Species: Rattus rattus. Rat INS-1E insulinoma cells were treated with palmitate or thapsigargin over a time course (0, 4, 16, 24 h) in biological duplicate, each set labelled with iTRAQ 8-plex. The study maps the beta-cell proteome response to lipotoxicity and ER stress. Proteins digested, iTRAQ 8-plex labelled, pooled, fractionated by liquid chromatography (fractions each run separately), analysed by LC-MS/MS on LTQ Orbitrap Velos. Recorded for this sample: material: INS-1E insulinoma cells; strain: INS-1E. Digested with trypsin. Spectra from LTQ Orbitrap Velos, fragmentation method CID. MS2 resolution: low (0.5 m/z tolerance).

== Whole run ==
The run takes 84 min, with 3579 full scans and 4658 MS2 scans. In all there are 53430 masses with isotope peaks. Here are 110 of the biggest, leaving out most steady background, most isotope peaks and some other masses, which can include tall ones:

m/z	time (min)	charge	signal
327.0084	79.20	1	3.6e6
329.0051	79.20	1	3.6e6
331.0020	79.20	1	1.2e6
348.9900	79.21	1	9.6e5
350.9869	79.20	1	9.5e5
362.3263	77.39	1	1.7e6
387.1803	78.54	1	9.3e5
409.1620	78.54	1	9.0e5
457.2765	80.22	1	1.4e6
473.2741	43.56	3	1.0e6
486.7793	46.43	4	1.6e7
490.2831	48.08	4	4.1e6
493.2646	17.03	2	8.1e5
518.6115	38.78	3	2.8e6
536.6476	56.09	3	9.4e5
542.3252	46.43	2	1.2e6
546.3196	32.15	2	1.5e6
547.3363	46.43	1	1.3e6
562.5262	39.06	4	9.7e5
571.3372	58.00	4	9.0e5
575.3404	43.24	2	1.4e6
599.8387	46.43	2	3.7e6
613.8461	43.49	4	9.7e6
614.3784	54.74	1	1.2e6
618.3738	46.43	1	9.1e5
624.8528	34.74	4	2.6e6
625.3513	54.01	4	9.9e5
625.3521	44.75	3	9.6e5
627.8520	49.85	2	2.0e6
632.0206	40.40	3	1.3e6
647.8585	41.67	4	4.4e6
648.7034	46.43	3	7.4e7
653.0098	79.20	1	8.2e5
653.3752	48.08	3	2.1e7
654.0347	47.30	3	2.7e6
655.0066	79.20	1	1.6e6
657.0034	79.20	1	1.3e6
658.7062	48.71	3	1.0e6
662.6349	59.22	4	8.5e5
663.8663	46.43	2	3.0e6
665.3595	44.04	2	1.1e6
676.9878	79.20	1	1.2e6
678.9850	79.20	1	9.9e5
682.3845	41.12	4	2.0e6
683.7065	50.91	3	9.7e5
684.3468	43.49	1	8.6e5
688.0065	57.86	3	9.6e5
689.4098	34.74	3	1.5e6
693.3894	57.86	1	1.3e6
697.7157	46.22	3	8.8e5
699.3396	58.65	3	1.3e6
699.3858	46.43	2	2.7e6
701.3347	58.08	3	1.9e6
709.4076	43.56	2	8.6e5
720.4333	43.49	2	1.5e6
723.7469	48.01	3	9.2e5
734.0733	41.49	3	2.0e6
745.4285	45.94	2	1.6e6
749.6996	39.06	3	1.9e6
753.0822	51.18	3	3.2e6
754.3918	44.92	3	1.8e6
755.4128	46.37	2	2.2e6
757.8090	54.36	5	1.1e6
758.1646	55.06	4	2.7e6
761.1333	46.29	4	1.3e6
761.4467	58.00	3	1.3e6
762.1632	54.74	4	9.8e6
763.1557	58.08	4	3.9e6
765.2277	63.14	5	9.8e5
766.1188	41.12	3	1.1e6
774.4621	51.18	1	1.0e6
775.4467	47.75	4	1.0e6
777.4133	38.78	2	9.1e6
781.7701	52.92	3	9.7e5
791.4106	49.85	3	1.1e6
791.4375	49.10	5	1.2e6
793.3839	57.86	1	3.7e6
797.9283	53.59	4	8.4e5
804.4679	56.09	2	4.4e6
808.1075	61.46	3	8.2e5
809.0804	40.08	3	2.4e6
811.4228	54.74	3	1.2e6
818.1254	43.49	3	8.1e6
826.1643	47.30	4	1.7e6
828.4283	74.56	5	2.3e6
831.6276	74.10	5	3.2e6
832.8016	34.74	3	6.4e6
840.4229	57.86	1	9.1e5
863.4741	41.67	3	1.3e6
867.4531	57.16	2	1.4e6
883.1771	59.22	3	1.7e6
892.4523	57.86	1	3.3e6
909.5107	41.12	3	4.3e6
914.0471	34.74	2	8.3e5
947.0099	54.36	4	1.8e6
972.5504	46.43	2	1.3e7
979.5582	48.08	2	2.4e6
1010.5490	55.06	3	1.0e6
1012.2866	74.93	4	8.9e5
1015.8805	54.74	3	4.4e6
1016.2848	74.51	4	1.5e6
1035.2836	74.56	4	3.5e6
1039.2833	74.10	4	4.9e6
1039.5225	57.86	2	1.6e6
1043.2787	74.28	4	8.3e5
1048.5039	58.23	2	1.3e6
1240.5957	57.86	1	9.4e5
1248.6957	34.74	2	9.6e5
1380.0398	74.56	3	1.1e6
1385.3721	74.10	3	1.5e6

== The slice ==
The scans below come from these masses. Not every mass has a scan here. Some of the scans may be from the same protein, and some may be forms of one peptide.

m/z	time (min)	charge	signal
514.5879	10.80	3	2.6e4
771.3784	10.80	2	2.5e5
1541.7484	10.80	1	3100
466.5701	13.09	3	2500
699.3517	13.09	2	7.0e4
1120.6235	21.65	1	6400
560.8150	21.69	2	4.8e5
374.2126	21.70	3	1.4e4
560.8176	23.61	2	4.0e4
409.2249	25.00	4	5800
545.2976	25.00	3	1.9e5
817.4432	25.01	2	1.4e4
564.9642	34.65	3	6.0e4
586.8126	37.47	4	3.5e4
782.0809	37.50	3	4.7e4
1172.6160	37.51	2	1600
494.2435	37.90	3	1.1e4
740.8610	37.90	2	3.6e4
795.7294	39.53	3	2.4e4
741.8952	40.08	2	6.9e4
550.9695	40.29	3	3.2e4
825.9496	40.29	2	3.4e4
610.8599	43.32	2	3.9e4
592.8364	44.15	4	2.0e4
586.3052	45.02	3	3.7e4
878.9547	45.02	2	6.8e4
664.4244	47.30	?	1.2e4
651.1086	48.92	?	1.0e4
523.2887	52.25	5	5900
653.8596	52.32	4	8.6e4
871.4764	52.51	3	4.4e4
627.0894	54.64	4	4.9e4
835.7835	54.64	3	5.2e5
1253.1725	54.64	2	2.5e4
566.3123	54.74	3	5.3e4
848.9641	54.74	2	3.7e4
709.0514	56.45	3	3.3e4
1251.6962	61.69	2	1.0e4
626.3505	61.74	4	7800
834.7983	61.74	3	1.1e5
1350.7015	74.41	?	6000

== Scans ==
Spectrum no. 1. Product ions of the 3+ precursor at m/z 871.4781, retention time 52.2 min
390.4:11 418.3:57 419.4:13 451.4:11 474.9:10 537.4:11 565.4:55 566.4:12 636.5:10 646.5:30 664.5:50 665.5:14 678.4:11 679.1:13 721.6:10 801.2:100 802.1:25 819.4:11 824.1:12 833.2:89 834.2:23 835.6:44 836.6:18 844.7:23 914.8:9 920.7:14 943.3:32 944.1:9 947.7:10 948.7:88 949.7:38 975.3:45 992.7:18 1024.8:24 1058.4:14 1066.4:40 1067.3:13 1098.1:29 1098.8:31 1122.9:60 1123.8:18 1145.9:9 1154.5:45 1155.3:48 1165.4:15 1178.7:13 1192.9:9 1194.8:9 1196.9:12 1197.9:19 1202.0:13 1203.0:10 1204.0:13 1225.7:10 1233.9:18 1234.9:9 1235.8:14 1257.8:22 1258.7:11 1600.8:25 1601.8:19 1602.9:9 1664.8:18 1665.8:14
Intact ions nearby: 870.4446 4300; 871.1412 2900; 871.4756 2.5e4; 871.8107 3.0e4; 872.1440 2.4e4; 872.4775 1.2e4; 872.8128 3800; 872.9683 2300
Match: (itraq8)-LFVGNLPPDITEEEM(ox)RK(itraq8) [0.99]
Marked peaks: {"801.2": "b12(2+)", "833.2": "y11(2+)", "948.7": "b6", "418.3": "b1", "565.4": "b2", "664.5": "b3", "975.3": "y14(2+)", "835.6": "b5", "949.7": "b6 iso1", "646.5": "b3-18", "1098.1": "y16(2+)", "1600.8": "b12", "1024.8": "y15(2+)", "1257.8": "b9", "1601.8": "b12 iso1", "836.6": "b5 iso1", "1664.8": "y11", "1665.8": "y11 iso1", "920.7": "a6", "665.5": "b3 iso1", "419.4": "b1 iso1", "566.4": "b2 iso1", "824.1": "y11-18(2+)", "451.4": "y1", "537.4": "a2", "390.4": "a1", "1258.7": "b9 iso1", "678.4": "y8(2+)", "721.6": "b4", "636.5": "a3", "1225.7": "y7-17"}

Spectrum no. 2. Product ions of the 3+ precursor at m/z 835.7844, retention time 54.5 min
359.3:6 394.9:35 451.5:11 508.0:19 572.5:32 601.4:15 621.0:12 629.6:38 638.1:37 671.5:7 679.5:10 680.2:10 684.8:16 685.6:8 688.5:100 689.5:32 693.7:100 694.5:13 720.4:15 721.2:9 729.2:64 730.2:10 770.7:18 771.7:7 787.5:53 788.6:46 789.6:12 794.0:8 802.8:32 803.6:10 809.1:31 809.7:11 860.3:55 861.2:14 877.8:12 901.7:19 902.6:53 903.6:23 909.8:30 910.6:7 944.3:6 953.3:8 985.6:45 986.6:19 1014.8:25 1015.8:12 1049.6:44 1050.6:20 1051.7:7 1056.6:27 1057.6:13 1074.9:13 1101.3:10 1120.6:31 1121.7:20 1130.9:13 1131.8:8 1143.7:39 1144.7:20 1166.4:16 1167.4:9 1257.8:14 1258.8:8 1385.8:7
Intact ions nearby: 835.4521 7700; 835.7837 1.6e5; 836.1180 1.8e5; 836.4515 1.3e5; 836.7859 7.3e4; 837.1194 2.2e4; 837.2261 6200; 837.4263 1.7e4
Match: (itraq8)-IRVDILENQAM(ox)DVSNQLAR [0.99]
Marked peaks: {"693.7": "b9(2+)", "688.5": "y6", "729.2": "b10(2+)", "860.3": "b12(2+)", "902.6": "y8", "787.5": "y7", "1049.6": "y9", "1143.7": "b7", "629.6": "b8(2+)", "394.9": "b4(2+)", "802.8": "b11(2+) or y14(2+)", "572.5": "b7(2+)", "689.5": "y6 iso1", "1120.6": "y10", "909.8": "b13(2+)", "1014.8": "b6", "903.6": "y8 iso1", "1144.7": "b7 iso1", "1121.7": "y10 iso1", "1050.6": "y9 iso1", "901.7": "b5", "508.0": "b6(2+)", "1166.4": "b18(2+)", "601.4": "y5", "1257.8": "b8", "1130.9": "b17(2+)", "1015.8": "b6 iso1", "451.5": "b5(2+)", "953.3": "b14(2+)", "1258.8": "b8 iso1", "671.5": "y6-17", "1385.8": "b9", "944.3": "b14-18(2+)", "359.3": "y3"}

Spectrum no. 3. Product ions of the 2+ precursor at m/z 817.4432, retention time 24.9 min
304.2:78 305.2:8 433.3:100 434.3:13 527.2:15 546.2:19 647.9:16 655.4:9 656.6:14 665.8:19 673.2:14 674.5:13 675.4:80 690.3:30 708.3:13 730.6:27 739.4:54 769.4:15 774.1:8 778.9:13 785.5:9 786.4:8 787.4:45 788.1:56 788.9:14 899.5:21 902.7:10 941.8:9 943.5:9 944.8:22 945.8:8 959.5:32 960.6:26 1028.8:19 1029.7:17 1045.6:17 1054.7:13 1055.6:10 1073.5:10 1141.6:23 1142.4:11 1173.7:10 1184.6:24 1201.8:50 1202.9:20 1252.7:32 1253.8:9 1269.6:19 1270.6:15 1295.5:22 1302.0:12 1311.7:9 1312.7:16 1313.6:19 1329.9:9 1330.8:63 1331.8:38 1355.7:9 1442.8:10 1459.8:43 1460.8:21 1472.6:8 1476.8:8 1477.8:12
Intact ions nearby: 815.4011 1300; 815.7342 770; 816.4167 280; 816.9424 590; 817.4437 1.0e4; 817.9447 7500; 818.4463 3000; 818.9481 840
Match: (itraq8)-QLELRQEEER [0.99]
Marked peaks: {"433.3": "y3 or b1", "675.4": "b3", "304.2": "y2", "1330.8": "b8", "1201.8": "y9 or b7", "1459.8": "b9", "1331.8": "b8 iso1", "959.5": "y7", "690.3": "y5", "1184.6": "b7-17 or y9-17", "944.8": "b5", "1460.8": "b9 iso1", "1312.7": "b8-18", "1054.7": "b6-18", "1442.8": "b9-17", "1173.7": "a7", "1055.6": "b6-18 iso1", "945.8": "b5 iso1"}

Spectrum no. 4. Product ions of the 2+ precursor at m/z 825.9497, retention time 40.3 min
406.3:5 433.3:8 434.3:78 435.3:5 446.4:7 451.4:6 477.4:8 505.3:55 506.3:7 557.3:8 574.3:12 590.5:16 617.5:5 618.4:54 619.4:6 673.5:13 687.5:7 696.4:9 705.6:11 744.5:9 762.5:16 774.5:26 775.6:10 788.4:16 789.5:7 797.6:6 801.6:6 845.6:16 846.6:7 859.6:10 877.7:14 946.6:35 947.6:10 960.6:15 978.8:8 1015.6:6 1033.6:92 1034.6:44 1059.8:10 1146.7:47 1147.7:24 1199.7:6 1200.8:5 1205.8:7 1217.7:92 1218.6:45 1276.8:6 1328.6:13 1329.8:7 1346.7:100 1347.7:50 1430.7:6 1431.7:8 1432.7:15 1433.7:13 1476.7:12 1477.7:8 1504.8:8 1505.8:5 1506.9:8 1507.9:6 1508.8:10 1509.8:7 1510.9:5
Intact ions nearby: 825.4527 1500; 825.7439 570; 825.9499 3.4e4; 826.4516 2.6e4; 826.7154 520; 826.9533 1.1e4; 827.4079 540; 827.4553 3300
Match: (itraq8)-EALSTATVQAAER [0.99]
Marked peaks: {"1217.7": "y12", "1033.6": "y10", "434.3": "b1", "505.3": "b2", "618.4": "b3", "1146.7": "y11", "1218.6": "y12 iso1", "1034.6": "y10 iso1", "946.6": "y9", "774.5": "y7", "1147.7": "y11 iso1", "788.4": "b5-18", "845.6": "y8", "590.5": "a3", "960.6": "b7-18", "877.7": "b6", "673.5": "y6", "574.3": "y5", "1476.7": "b12", "705.6": "b4", "775.6": "y7 iso1", "947.6": "y9 iso1", "859.6": "b6-18", "557.3": "y5-17", "477.4": "a2", "978.8": "b7", "1477.7": "b12 iso1", "687.5": "b4-18", "1205.8": "b9", "446.4": "y4", "506.3": "b2 iso1", "846.6": "y8 iso1", "1015.6": "y10-18", "619.4": "b3 iso1", "1276.8": "b10", "1199.7": "y12-18", "406.3": "a1", "435.3": "b1 iso1"}

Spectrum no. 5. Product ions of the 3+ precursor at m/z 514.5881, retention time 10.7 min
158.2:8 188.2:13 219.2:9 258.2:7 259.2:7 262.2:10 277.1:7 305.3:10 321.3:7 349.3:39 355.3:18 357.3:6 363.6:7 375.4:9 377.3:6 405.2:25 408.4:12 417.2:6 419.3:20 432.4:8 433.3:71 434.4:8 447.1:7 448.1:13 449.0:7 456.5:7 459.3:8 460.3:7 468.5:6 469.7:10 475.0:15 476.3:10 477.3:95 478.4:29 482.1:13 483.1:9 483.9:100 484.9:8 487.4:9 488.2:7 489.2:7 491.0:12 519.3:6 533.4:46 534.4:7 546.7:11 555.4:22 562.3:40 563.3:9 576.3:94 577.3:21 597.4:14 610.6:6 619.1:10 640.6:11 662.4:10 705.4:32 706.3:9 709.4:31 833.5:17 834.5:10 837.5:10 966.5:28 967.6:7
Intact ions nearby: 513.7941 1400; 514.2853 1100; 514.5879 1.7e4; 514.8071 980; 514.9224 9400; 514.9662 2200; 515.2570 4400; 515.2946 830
Match: (itraq8)-QEM(ox)QEVQSSR [0.99]
Marked peaks: {"483.9": "b5(2+)", "477.3": "y4", "576.3": "y5", "433.3": "b1", "533.4": "b6(2+)", "562.3": "b2", "349.3": "y3", "705.4": "y6", "709.4": "b3", "478.4": "y4 iso1", "966.5": "b5", "555.4": "y9(2+)", "577.3": "y5 iso1", "355.3": "b3(2+)", "833.5": "y7", "475.0": "b5-18(2+)", "597.4": "b7(2+)", "491.0": "y8(2+)", "408.4": "y7-18(2+)", "834.5": "y7 iso1", "262.2": "y2", "837.5": "b4", "563.3": "b2 iso1", "706.3": "y6 iso1", "158.2": "y1-17", "459.3": "y4-18", "434.4": "b1 iso1", "967.6": "b5 iso1", "417.2": "y7(2+)"}

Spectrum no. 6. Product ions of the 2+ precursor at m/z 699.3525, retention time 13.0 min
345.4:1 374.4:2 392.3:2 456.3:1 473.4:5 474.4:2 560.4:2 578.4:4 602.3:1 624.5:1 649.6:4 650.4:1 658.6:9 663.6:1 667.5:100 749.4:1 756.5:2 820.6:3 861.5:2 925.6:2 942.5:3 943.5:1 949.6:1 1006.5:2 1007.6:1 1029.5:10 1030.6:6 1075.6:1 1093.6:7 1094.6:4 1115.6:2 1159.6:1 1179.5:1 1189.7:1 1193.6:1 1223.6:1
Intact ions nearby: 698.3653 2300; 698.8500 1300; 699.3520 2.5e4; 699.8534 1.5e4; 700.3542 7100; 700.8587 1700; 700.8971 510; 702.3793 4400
Match: (itraq8)-SGEAM(ox)EQGLR [0.90]
Marked peaks: {"1093.6": "b8-17", "473.4": "y4", "578.4": "b3", "649.6": "b4", "1094.6": "b8-17 iso1", "820.6": "y7", "1006.5": "y9", "925.6": "b6", "474.4": "y4 iso1", "1007.6": "y9 iso1", "650.4": "b4 iso1", "345.4": "y3"}

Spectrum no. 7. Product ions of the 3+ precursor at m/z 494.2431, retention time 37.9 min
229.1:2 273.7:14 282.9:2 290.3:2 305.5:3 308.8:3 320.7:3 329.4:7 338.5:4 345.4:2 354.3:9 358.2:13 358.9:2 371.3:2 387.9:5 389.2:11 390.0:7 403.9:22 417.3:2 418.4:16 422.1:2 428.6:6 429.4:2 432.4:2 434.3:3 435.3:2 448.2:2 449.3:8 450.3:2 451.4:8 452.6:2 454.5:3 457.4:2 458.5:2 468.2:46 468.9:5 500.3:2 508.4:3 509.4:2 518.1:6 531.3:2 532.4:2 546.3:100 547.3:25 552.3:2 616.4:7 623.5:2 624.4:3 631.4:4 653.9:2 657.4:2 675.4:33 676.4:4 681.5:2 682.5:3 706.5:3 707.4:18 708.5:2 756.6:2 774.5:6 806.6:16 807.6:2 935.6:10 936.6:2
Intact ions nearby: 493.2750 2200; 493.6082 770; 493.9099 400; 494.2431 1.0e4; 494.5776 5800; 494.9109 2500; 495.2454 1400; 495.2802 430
Match: (itraq8)-LEC(cam)VEPNC(cam)R [0.99]
Marked peaks: {"546.3": "y4", "468.2": "y7(2+) or b5(2+)", "675.4": "y5", "403.9": "b4(2+)", "707.4": "b3", "418.4": "b1", "806.6": "b4", "273.7": "y4(2+)", "935.6": "b5", "354.3": "b3(2+)", "449.3": "y3", "774.5": "y6", "387.9": "y6(2+)", "338.5": "y5(2+)", "676.4": "y5 iso1", "936.6": "b5 iso1", "450.3": "y3 iso1", "653.9": "b8(2+)", "532.4": "y8(2+)", "708.5": "b3 iso1", "807.6": "b4 iso1"}

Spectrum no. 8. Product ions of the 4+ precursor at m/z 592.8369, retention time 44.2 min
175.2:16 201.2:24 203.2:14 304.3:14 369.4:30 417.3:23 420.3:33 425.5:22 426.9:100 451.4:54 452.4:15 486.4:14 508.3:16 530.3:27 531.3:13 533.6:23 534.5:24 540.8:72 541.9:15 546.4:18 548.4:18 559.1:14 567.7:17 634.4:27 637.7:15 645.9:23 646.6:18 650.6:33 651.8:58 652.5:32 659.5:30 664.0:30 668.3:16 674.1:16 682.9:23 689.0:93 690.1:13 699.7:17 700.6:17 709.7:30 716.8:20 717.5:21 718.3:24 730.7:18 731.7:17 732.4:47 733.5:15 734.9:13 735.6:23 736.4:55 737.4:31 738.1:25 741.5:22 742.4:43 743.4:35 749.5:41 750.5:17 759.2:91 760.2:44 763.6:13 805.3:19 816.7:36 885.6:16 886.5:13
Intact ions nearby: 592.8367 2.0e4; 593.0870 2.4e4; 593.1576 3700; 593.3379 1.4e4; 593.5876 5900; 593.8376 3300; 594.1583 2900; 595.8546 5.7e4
Match: (itraq8)-K(itraq8)DVDDATLSRLELER [0.80]; alternatively (itraq8)-DVDDATLSRLELERK(itraq8) [0.20]
More than one sequence is compatible with the scan.
Marked peaks under the best match: {"426.9": "b2(2+)", "759.2": "y13(2+)", "651.8": "y11(2+)", "732.4": "b14(3+)", "816.7": "y14(2+)", "369.4": "b1(2+)", "659.5": "y5", "709.7": "y12(2+) or a1", "417.3": "y3", "546.4": "y4", "175.2": "y1", "508.3": "y8(2+)", "304.3": "y2", "559.1": "y9(2+)"}

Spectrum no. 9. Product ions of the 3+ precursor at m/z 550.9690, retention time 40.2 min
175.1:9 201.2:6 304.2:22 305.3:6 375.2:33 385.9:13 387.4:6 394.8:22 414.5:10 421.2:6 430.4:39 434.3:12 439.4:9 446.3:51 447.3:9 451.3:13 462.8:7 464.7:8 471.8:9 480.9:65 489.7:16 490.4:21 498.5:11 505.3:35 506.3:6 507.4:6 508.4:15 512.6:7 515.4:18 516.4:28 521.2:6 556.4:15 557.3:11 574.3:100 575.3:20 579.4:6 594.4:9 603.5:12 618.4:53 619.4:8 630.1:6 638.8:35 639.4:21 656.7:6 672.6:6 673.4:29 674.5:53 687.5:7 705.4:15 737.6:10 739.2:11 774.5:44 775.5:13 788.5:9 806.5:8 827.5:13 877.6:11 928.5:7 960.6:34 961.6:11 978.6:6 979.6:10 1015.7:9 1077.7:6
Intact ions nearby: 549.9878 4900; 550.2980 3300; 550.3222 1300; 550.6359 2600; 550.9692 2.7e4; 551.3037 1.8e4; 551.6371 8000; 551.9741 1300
The same neutral mass as scan 4, at another charge and at about the same time. Recurring here: that scan's b3, b4, b6, b7, y4, y5, y6 and y7.
Match: (itraq8)-EALSTATVQAAER [0.99]
Marked peaks: {"574.3": "y5", "480.9": "b7-18(2+)", "674.5": "b11(2+)", "618.4": "b3", "446.3": "y4", "774.5": "y7", "430.4": "b6-18(2+)", "638.8": "b10(2+)", "505.3": "b2", "960.6": "b7-18", "375.2": "y3", "673.4": "y6", "304.2": "y2", "575.3": "y5 iso1", "489.7": "b7(2+)", "556.4": "y5-18", "508.4": "y10-18(2+)", "705.4": "b4", "775.5": "y7 iso1", "603.5": "b9(2+)", "434.3": "b1", "877.6": "b6", "961.6": "b7-18 iso1", "739.2": "b12(2+)", "414.5": "y8-18(2+)", "788.5": "b5-18", "447.3": "y4 iso1", "175.1": "y1", "594.4": "b9-18(2+)", "439.4": "b6(2+)", "806.5": "b5", "619.4": "b3 iso1", "687.5": "b4-18", "928.5": "y9-18", "630.1": "b10-18(2+)", "978.6": "b7", "1077.7": "b8", "506.3": "b2 iso1"}

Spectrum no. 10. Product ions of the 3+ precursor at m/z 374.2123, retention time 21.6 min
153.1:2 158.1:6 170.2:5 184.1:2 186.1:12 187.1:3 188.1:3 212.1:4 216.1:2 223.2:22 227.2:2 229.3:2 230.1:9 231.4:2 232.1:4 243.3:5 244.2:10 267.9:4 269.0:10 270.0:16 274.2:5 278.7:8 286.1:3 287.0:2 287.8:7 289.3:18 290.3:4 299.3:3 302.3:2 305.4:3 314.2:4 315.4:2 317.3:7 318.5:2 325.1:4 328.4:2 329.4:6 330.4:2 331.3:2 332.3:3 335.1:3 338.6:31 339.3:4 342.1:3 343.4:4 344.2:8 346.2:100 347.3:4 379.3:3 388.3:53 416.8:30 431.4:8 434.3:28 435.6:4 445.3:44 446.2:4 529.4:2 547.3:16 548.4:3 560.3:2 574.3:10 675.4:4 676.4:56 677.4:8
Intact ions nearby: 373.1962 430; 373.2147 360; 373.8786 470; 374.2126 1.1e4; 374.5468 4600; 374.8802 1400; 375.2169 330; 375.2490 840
Match: (itraq8)-EIEVGGGR [0.99]
Marked peaks: {"346.2": "y4", "676.4": "b3", "388.3": "b4(2+)", "445.3": "y5 or b6(2+)", "416.8": "b5(2+)", "434.3": "b1", "223.2": "y5(2+)", "289.3": "y3", "547.3": "b2", "574.3": "y6", "677.4": "b3 iso1", "344.2": "y7(2+)", "287.8": "y6(2+)", "158.1": "y1-17", "232.1": "y2", "548.4": "b2 iso1"}

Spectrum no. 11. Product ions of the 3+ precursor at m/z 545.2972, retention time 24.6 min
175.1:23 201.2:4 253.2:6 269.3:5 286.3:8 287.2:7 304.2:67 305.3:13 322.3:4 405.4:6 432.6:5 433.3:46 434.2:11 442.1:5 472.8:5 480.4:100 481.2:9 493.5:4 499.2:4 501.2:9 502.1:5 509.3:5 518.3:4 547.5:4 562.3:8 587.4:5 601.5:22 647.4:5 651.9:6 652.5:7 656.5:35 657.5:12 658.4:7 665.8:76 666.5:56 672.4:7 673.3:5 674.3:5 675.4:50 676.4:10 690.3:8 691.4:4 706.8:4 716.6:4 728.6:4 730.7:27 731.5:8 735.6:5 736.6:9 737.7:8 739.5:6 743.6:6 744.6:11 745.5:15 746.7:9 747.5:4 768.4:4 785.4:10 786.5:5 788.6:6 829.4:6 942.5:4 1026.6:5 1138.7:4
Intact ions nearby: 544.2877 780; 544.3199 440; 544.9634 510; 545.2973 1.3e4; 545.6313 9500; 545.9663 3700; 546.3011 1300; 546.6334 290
Same neutral mass as scan 3, at another charge and at about the same time. Recurring here: that scan's b3, y2 and y5.
Match: (itraq8)-QLELRQEEER [0.99]
Marked peaks: {"480.4": "y7(2+)", "665.8": "b8(2+)", "304.2": "y2", "675.4": "b3", "433.3": "b1 or y3", "730.7": "b9(2+)", "175.1": "y1", "601.5": "y9(2+) or b7(2+)", "676.4": "b3 iso1", "562.3": "y4", "690.3": "y5", "286.3": "y2-18", "788.6": "b4", "405.4": "a1", "829.4": "y6-17", "647.4": "a3", "472.8": "b5(2+)", "518.3": "a2", "691.4": "y5 iso1", "942.5": "y7-17"}

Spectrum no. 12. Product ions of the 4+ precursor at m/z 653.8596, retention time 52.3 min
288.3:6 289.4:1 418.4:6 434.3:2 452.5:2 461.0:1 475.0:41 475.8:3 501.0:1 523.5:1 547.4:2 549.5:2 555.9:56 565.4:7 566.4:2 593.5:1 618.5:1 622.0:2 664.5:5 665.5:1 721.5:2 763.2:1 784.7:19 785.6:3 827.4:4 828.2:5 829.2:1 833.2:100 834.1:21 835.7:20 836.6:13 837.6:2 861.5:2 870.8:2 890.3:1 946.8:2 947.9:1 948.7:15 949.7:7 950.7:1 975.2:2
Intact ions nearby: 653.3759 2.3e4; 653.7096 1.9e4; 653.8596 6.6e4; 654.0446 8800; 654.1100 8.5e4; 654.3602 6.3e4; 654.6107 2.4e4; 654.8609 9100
The same neutral mass as scan 1, in a different charge state and at about the same time. The peaks in common include scan 1's b1, b2, b3, b4, b5, b6 and y11(2+).
Match: (itraq8)-LFVGNLPPDITEEEM(ox)RK(itraq8) [0.99]
Marked peaks: {"833.2": "y11(2+)", "555.9": "y11(3+)", "475.0": "b6(2+)", "835.7": "b5", "784.7": "y10(2+)", "948.7": "b6", "836.6": "b5 iso1", "565.4": "b2", "949.7": "b6 iso1", "418.4": "b1", "664.5": "b3", "434.3": "y1-17", "721.5": "b4", "622.0": "y7(2+)", "566.4": "b2 iso1", "665.5": "b3 iso1"}

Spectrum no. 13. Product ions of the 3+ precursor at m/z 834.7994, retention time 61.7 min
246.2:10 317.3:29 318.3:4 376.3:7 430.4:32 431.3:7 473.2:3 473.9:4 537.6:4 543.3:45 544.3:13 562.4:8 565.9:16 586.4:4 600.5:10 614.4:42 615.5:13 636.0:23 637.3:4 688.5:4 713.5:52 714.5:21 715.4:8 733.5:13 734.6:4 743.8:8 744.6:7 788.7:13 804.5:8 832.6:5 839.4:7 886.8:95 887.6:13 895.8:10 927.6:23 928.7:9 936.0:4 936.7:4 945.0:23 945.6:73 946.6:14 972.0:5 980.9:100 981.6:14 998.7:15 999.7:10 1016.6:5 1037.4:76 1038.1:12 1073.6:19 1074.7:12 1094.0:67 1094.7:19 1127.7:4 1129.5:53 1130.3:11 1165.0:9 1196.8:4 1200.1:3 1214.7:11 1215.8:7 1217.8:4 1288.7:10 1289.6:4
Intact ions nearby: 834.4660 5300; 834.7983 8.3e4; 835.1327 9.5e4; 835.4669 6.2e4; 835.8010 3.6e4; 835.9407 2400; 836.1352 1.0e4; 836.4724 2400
Match: (itraq8)-AGEGGGVIQGSASEATLVALLAAR [0.99]
Marked peaks: {"980.9": "b19(2+)", "886.8": "b17-18(2+)", "1037.4": "b20(2+)", "1094.0": "b21(2+)", "1129.5": "b22(2+)", "713.5": "y7", "543.3": "y5", "614.4": "y6", "430.4": "y4", "317.3": "y3", "945.0": "b18(2+)", "927.6": "y9", "636.0": "b12-18(2+)", "714.5": "y7 iso1", "1073.6": "b9", "565.9": "b10(2+)", "998.7": "y10", "733.5": "b6", "788.7": "b15(2+)", "615.5": "y6 iso1", "1074.7": "b9 iso1", "1214.7": "y12", "999.7": "y10 iso1", "246.2": "y2", "1288.7": "b12", "895.8": "b17(2+)", "928.7": "y9 iso1", "1165.0": "b23(2+)", "804.5": "a7", "562.4": "b3", "1215.8": "y12 iso1", "431.3": "y4 iso1", "376.3": "b1", "832.6": "b7", "1127.7": "y11", "1217.8": "b11", "1196.8": "y12-18", "688.5": "b13(2+)", "936.0": "b18-18(2+)", "734.6": "b6 iso1", "1289.6": "b12 iso1"}

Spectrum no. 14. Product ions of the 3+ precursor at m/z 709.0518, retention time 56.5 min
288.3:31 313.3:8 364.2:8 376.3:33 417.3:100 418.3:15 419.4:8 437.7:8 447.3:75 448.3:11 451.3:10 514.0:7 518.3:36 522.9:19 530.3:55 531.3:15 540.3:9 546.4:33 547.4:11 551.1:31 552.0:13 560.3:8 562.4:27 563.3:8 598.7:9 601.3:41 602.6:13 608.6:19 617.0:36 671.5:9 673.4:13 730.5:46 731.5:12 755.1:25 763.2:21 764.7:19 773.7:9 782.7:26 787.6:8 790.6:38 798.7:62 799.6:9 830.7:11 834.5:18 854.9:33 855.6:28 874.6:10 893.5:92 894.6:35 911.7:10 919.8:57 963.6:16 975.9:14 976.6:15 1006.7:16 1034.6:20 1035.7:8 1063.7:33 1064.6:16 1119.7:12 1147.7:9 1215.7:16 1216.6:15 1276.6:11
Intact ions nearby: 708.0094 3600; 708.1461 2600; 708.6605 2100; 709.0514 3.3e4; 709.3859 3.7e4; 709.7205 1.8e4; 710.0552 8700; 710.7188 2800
Match: (itraq8)-AAVP(ox)SGASTGIYEALELR [0.65]
Marked peaks: {"417.3": "y3", "893.5": "y7", "447.3": "b2", "798.7": "b14(2+)", "919.8": "b16(2+)", "530.3": "y4", "730.5": "y6", "601.3": "y5", "790.6": "y15(2+)", "518.3": "a3", "617.0": "b11(2+)", "894.6": "y7 iso1", "546.4": "b3", "1063.7": "y9", "376.3": "b1", "854.9": "b15(2+)", "288.3": "y2", "763.2": "b13(2+)", "522.9": "b9-18(2+)", "1064.6": "y9 iso1", "1006.7": "y8", "531.3": "y4 iso1", "418.3": "y3 iso1", "731.5": "y6 iso1", "1119.7": "b10", "547.4": "b3 iso1", "448.3": "b2 iso1", "874.6": "b7", "1147.7": "y10-17", "560.3": "b10(2+)"}

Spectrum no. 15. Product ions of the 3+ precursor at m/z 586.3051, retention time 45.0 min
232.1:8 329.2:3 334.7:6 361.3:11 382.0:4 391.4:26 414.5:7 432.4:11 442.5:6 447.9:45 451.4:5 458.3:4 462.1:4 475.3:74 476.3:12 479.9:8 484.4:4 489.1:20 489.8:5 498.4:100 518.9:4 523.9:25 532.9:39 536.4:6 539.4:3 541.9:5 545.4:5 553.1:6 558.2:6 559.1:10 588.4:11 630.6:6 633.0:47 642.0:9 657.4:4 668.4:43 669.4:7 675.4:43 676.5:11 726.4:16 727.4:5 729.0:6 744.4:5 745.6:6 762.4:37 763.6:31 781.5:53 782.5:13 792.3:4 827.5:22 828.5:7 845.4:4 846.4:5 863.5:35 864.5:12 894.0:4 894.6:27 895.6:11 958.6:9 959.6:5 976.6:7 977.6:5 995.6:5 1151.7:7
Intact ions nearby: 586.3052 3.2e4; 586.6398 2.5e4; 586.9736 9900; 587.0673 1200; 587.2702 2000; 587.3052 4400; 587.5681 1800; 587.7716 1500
Match: (itraq8)-SM(ox)ELLTSSLNEGR [0.99]
Marked peaks: {"498.4": "b6(2+)", "475.3": "y4", "781.5": "b4", "633.0": "b9-18(2+)", "447.9": "b5(2+)", "675.4": "y6", "668.4": "b3", "532.9": "b7-18(2+)", "762.4": "y7", "863.5": "y8", "894.6": "b5", "391.4": "b4(2+)", "489.1": "y9(2+)", "782.5": "b4 iso1", "476.3": "y4 iso1", "864.5": "y8 iso1", "676.5": "y6 iso1", "432.4": "y8(2+)", "361.3": "y3", "895.6": "b5 iso1", "588.4": "y5", "958.6": "y9-18", "642.0": "b9(2+)", "232.1": "y2", "669.4": "b3 iso1", "1151.7": "b8-18", "976.6": "y9", "995.6": "b6", "545.4": "y10(2+)", "846.4": "y8-17", "541.9": "b7(2+)", "744.4": "y7-18", "845.4": "y8-18", "657.4": "y6-18", "458.3": "y4-17", "382.0": "y7(2+)", "539.4": "b2"}

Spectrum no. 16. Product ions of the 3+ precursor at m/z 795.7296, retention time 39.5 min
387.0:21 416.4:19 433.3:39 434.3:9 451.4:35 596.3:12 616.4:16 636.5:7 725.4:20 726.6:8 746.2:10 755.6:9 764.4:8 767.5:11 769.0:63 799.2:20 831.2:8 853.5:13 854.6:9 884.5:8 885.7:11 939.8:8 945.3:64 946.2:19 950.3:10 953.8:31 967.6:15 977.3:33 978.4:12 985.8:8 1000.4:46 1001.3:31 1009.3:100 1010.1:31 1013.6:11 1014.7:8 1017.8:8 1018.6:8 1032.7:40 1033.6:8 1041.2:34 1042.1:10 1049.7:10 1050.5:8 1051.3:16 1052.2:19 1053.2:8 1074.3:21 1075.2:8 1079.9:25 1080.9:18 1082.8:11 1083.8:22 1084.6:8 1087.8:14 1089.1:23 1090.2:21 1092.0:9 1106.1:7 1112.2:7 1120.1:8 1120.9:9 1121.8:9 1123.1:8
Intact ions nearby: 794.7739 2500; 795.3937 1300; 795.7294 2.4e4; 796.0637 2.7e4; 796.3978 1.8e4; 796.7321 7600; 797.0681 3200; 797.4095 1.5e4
Match: (itraq8)-QYEQNM(ox)QLEERAEQIR [0.99]
Marked peaks: {"433.3": "b1", "451.4": "y7(2+)", "977.3": "y15(2+)", "387.0": "y6(2+)", "725.4": "b3", "416.4": "y3", "616.4": "y5", "967.6": "b5", "853.5": "b4", "596.3": "b2", "885.7": "b11(2+)", "1049.7": "b14(2+)", "434.3": "b1 iso1", "854.6": "b4 iso1", "985.8": "b13(2+)", "884.5": "y7-17", "726.6": "b3 iso1", "831.2": "y13(2+)", "636.5": "y10(2+)", "1106.1": "b15(2+)"}

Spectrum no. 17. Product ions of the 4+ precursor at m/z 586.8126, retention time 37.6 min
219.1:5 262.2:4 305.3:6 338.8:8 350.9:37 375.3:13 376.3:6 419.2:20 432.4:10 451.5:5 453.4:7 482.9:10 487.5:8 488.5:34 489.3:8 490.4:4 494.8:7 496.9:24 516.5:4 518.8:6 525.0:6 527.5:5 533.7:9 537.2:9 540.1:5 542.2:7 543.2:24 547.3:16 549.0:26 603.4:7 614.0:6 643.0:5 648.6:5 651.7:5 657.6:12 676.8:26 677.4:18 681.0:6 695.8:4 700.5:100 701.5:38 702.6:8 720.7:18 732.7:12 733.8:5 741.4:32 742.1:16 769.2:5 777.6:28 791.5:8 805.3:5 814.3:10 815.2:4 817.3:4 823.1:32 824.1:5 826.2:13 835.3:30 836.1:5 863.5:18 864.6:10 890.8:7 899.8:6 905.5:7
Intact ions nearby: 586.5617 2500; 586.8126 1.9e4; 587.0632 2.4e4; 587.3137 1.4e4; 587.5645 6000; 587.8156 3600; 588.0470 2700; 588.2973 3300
Match: (itraq8)-NQEDNSGK(itraq8)YPDIISR [0.99]
Marked peaks: {"700.5": "y6", "701.5": "y6 iso1", "350.9": "y6(2+)", "488.5": "y4", "823.1": "b9(2+)", "741.4": "b8(2+)", "835.3": "y12(2+)", "777.6": "y11(2+)", "419.2": "b1", "863.5": "y7", "720.7": "y10(2+)", "547.3": "b2", "375.3": "y3", "826.2": "y12-18(2+)", "732.7": "b8-18(2+)", "432.4": "y7(2+)", "864.6": "y7 iso1", "791.5": "b4", "603.4": "y5", "905.5": "b5", "899.8": "y13(2+)", "262.2": "y2"}

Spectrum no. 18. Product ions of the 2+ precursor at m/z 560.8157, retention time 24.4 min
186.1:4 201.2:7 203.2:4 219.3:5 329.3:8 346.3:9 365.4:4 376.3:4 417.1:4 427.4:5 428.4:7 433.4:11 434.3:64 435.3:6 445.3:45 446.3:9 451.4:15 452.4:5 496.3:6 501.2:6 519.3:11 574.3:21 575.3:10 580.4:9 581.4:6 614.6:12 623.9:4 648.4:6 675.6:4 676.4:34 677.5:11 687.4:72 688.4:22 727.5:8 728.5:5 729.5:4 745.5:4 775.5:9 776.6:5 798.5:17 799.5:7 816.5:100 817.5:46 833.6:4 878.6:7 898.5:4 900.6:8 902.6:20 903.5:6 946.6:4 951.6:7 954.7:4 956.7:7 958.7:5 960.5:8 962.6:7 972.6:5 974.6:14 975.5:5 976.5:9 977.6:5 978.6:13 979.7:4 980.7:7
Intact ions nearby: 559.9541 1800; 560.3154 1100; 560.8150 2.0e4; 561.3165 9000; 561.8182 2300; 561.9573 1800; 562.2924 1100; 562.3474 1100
Same neutral mass as scan 10, in a different charge state, but 3 min later. Recurring here: scan 10's b1, b3, y4 and y6.
Match: (itraq8)-EIEVGGGR [0.99]
Marked peaks: {"687.4": "y7", "434.3": "b1", "445.3": "y5", "676.4": "b3", "688.4": "y7 iso1", "574.3": "y6", "519.3": "a2", "677.5": "b3 iso1", "575.3": "y6 iso1", "446.3": "y5 iso1", "775.5": "b4", "346.3": "y4", "329.3": "y4-17", "435.3": "b1 iso1", "648.4": "a3", "776.6": "b4 iso1", "946.6": "b7"}

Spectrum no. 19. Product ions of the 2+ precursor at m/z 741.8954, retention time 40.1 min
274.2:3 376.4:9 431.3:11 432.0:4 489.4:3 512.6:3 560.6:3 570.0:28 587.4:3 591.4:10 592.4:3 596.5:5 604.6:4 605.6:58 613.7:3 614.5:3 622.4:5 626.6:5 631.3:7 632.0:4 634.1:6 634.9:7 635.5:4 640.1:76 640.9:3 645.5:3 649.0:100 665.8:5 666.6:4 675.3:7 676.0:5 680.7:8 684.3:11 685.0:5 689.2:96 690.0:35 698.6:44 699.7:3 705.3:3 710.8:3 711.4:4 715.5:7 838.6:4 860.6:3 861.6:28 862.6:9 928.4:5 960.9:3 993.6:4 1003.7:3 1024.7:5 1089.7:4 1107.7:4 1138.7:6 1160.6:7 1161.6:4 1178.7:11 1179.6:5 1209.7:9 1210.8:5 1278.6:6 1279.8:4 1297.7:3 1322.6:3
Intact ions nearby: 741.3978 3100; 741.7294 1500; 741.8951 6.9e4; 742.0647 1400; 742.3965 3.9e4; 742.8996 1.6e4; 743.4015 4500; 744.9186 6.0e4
Match: no reliable match

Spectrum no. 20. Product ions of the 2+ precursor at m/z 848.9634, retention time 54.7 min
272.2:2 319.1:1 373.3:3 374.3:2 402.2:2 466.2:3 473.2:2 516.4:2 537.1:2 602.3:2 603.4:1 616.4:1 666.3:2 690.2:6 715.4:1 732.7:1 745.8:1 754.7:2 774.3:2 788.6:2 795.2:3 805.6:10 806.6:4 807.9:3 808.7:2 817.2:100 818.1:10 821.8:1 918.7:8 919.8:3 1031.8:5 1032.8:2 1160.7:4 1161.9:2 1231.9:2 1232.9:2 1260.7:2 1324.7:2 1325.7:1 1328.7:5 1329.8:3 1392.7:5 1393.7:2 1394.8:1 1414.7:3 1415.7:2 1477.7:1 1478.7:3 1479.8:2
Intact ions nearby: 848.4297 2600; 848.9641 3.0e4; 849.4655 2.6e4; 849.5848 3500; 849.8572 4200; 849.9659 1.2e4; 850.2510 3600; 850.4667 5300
Match: (ac)-M(ox)EFAELIK(itraq8)TPR [0.99]
Marked peaks: {"805.6": "y4", "918.7": "y5", "690.2": "y9(2+)", "1031.8": "y6", "806.6": "y4 iso1", "1160.7": "y7", "373.3": "y3", "466.2": "b3", "919.8": "y5 iso1", "1324.7": "b8", "1231.9": "y8", "754.7": "y10(2+)", "1161.9": "y7 iso1", "1232.9": "y8 iso1", "272.2": "y2", "1032.8": "y6 iso1", "666.3": "b5", "1325.7": "b8 iso1", "319.1": "b2"}

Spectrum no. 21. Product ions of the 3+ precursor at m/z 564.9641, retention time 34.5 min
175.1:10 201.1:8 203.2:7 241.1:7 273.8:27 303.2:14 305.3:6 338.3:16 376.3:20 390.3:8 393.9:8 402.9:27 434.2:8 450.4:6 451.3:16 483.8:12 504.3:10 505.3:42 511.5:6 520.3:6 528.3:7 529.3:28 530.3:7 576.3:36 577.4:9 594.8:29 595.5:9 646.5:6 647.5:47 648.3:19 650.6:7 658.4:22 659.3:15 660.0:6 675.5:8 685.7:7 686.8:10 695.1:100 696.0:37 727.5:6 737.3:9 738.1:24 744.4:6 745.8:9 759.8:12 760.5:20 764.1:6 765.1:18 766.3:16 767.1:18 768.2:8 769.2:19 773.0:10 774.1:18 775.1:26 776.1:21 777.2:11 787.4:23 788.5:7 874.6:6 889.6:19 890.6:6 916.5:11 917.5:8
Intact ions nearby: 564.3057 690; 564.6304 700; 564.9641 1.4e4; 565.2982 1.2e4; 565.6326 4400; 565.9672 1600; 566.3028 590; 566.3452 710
Match: (itraq8)-AEAALEEESRQR [0.99]
Marked peaks: {"647.5": "b4", "505.3": "b2", "576.3": "b3", "594.8": "y10(2+)", "529.3": "y4-17", "273.8": "y4(2+)", "402.9": "y6(2+)", "787.4": "y6-17", "658.4": "y5-17", "760.5": "b5", "376.3": "b1", "889.6": "b6", "648.3": "b4 iso1", "338.3": "y5(2+)", "303.2": "y2", "916.5": "y7-17", "175.1": "y1", "577.4": "b3 iso1", "393.9": "y6-18(2+)", "675.5": "y5", "917.5": "y7-17 iso1", "528.3": "y4-18", "788.5": "y6-17 iso1", "650.6": "y11-18(2+)", "530.3": "y4-17 iso1", "890.6": "b6 iso1"}

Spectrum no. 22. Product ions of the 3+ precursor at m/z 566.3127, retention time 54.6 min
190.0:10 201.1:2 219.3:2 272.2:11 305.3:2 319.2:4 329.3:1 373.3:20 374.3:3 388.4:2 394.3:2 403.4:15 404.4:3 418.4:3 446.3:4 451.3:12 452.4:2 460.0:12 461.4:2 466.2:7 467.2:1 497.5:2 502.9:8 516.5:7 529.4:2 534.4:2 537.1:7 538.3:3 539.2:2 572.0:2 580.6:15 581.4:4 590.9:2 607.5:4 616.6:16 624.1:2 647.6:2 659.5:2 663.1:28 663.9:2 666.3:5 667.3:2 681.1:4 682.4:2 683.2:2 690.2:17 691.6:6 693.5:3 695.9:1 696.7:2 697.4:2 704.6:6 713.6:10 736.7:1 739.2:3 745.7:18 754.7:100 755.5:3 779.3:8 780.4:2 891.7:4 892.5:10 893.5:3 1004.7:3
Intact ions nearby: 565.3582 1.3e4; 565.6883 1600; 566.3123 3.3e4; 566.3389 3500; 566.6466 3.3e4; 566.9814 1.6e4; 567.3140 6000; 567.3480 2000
The same neutral mass as scan 20, at another charge and at about the same time. Shared peaks include scan 20's b2, b3, b5, y2, y3, y9(2+) and y10(2+).
Match: (ac)-M(ox)EFAELIK(itraq8)TPR [0.99]
Marked peaks: {"754.7": "y10(2+)", "663.1": "b8(2+)", "373.3": "y3", "745.7": "y10-18(2+)", "690.2": "y9(2+)", "616.6": "y8(2+)", "403.4": "y4(2+)", "460.0": "y5(2+)", "451.3": "y5-18(2+) or y5-17(2+)", "272.2": "y2", "713.6": "b9(2+)", "190.0": "b1", "892.5": "b7", "779.3": "b6", "537.1": "b4", "466.2": "b3", "516.5": "y6(2+)", "704.6": "b9-18(2+)", "666.3": "b5", "319.2": "b2", "374.3": "y3 iso1", "893.5": "b7 iso1", "538.3": "b4 iso1", "780.4": "b6 iso1", "667.3": "b5 iso1", "467.2": "b3 iso1"}

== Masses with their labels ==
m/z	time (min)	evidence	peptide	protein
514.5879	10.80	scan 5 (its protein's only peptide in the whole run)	(itraq8)-QEM(ox)QEVQSSR	Hnrnpa2b1 (rests on one peptide)
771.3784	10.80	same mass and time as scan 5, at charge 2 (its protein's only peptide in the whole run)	(itraq8)-QEM(ox)QEVQSSR	Hnrnpa2b1 (rests on one peptide)
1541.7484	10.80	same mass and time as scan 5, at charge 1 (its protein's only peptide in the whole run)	(itraq8)-QEM(ox)QEVQSSR	Hnrnpa2b1 (rests on one peptide)
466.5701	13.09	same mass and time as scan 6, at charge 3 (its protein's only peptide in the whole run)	(itraq8)-SGEAM(ox)EQGLR	Uprt (rests on one peptide)
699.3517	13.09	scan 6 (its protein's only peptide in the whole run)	(itraq8)-SGEAM(ox)EQGLR	Uprt (rests on one peptide)
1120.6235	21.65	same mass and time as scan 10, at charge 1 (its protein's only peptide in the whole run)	(itraq8)-EIEVGGGR	Rps7 (rests on one peptide)
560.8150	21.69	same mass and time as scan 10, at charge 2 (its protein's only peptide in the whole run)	(itraq8)-EIEVGGGR	Rps7 (rests on one peptide)
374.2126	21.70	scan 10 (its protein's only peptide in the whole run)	(itraq8)-EIEVGGGR	Rps7 (rests on one peptide)
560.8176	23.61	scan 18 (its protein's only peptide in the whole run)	(itraq8)-EIEVGGGR	Rps7 (rests on one peptide)
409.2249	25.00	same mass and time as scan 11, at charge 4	(itraq8)-QLELRQEEER	Nono
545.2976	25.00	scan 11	(itraq8)-QLELRQEEER	Nono
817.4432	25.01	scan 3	(itraq8)-QLELRQEEER	Nono
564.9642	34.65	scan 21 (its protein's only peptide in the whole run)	(itraq8)-AEAALEEESRQR	Smarce1 (rests on one peptide)
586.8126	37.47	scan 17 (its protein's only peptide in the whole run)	(itraq8)-NQEDNSGK(itraq8)YPDIISR	Lig1 (rests on one peptide)
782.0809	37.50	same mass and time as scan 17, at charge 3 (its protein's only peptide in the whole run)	(itraq8)-NQEDNSGK(itraq8)YPDIISR	Lig1 (rests on one peptide)
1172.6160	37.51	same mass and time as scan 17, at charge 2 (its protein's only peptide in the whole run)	(itraq8)-NQEDNSGK(itraq8)YPDIISR	Lig1 (rests on one peptide)
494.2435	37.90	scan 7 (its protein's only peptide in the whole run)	(itraq8)-LEC(cam)VEPNC(cam)R	Rpl36a (rests on one peptide)
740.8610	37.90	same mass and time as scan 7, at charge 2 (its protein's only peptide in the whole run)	(itraq8)-LEC(cam)VEPNC(cam)R	Rpl36a (rests on one peptide)
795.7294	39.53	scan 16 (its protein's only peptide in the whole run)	(itraq8)-QYEQNM(ox)QLEERAEQIR	Mad1l1 (rests on one peptide)
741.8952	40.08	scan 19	unlabelled	-
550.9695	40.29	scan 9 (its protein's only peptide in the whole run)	(itraq8)-EALSTATVQAAER	Vps13c (rests on one peptide)
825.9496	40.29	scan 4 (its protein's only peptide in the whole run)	(itraq8)-EALSTATVQAAER	Vps13c (rests on one peptide)
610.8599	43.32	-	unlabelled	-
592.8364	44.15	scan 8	(itraq8)-K(itraq8)DVDDATLSRLELER (uncertain)	Prph, if the peptide is right
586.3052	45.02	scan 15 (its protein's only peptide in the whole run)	(itraq8)-SM(ox)ELLTSSLNEGR	Efl1 (rests on one peptide)
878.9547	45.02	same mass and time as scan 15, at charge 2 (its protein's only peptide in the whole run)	(itraq8)-SM(ox)ELLTSSLNEGR	Efl1 (rests on one peptide)
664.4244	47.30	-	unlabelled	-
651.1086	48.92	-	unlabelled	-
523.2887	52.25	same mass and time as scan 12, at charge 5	(itraq8)-LFVGNLPPDITEEEM(ox)RK(itraq8)	Nono
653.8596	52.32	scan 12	(itraq8)-LFVGNLPPDITEEEM(ox)RK(itraq8)	Nono
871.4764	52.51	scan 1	(itraq8)-LFVGNLPPDITEEEM(ox)RK(itraq8)	Nono
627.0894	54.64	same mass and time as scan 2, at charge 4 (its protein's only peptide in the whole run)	(itraq8)-IRVDILENQAM(ox)DVSNQLAR	Gstm4 (rests on one peptide)
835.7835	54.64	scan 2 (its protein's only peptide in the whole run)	(itraq8)-IRVDILENQAM(ox)DVSNQLAR	Gstm4 (rests on one peptide)
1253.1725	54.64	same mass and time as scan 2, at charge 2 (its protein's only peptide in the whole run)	(itraq8)-IRVDILENQAM(ox)DVSNQLAR	Gstm4 (rests on one peptide)
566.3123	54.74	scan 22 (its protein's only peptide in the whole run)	(ac)-M(ox)EFAELIK(itraq8)TPR	Mtmr9 (rests on one peptide)
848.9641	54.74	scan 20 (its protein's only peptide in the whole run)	(ac)-M(ox)EFAELIK(itraq8)TPR	Mtmr9 (rests on one peptide)
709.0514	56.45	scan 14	(itraq8)-AAVP(ox)SGASTGIYEALELR (uncertain)	Eno1 (or a close relative), if the peptide is right
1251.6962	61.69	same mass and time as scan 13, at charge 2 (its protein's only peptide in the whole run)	(itraq8)-AGEGGGVIQGSASEATLVALLAAR	Ddc (rests on one peptide)
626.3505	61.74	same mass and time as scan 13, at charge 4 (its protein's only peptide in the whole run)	(itraq8)-AGEGGGVIQGSASEATLVALLAAR	Ddc (rests on one peptide)
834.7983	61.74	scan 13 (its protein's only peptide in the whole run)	(itraq8)-AGEGGGVIQGSASEATLVALLAAR	Ddc (rests on one peptide)
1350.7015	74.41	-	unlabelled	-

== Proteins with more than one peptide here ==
- Scans 1, 3, 11 and 12: 2 peptides of Non-POU domain-containing octamer-binding protein (Nono, Q5FVM4, Rattus norvegicus). These scans cover residues 81-97 and 344-353 of its 476 residues.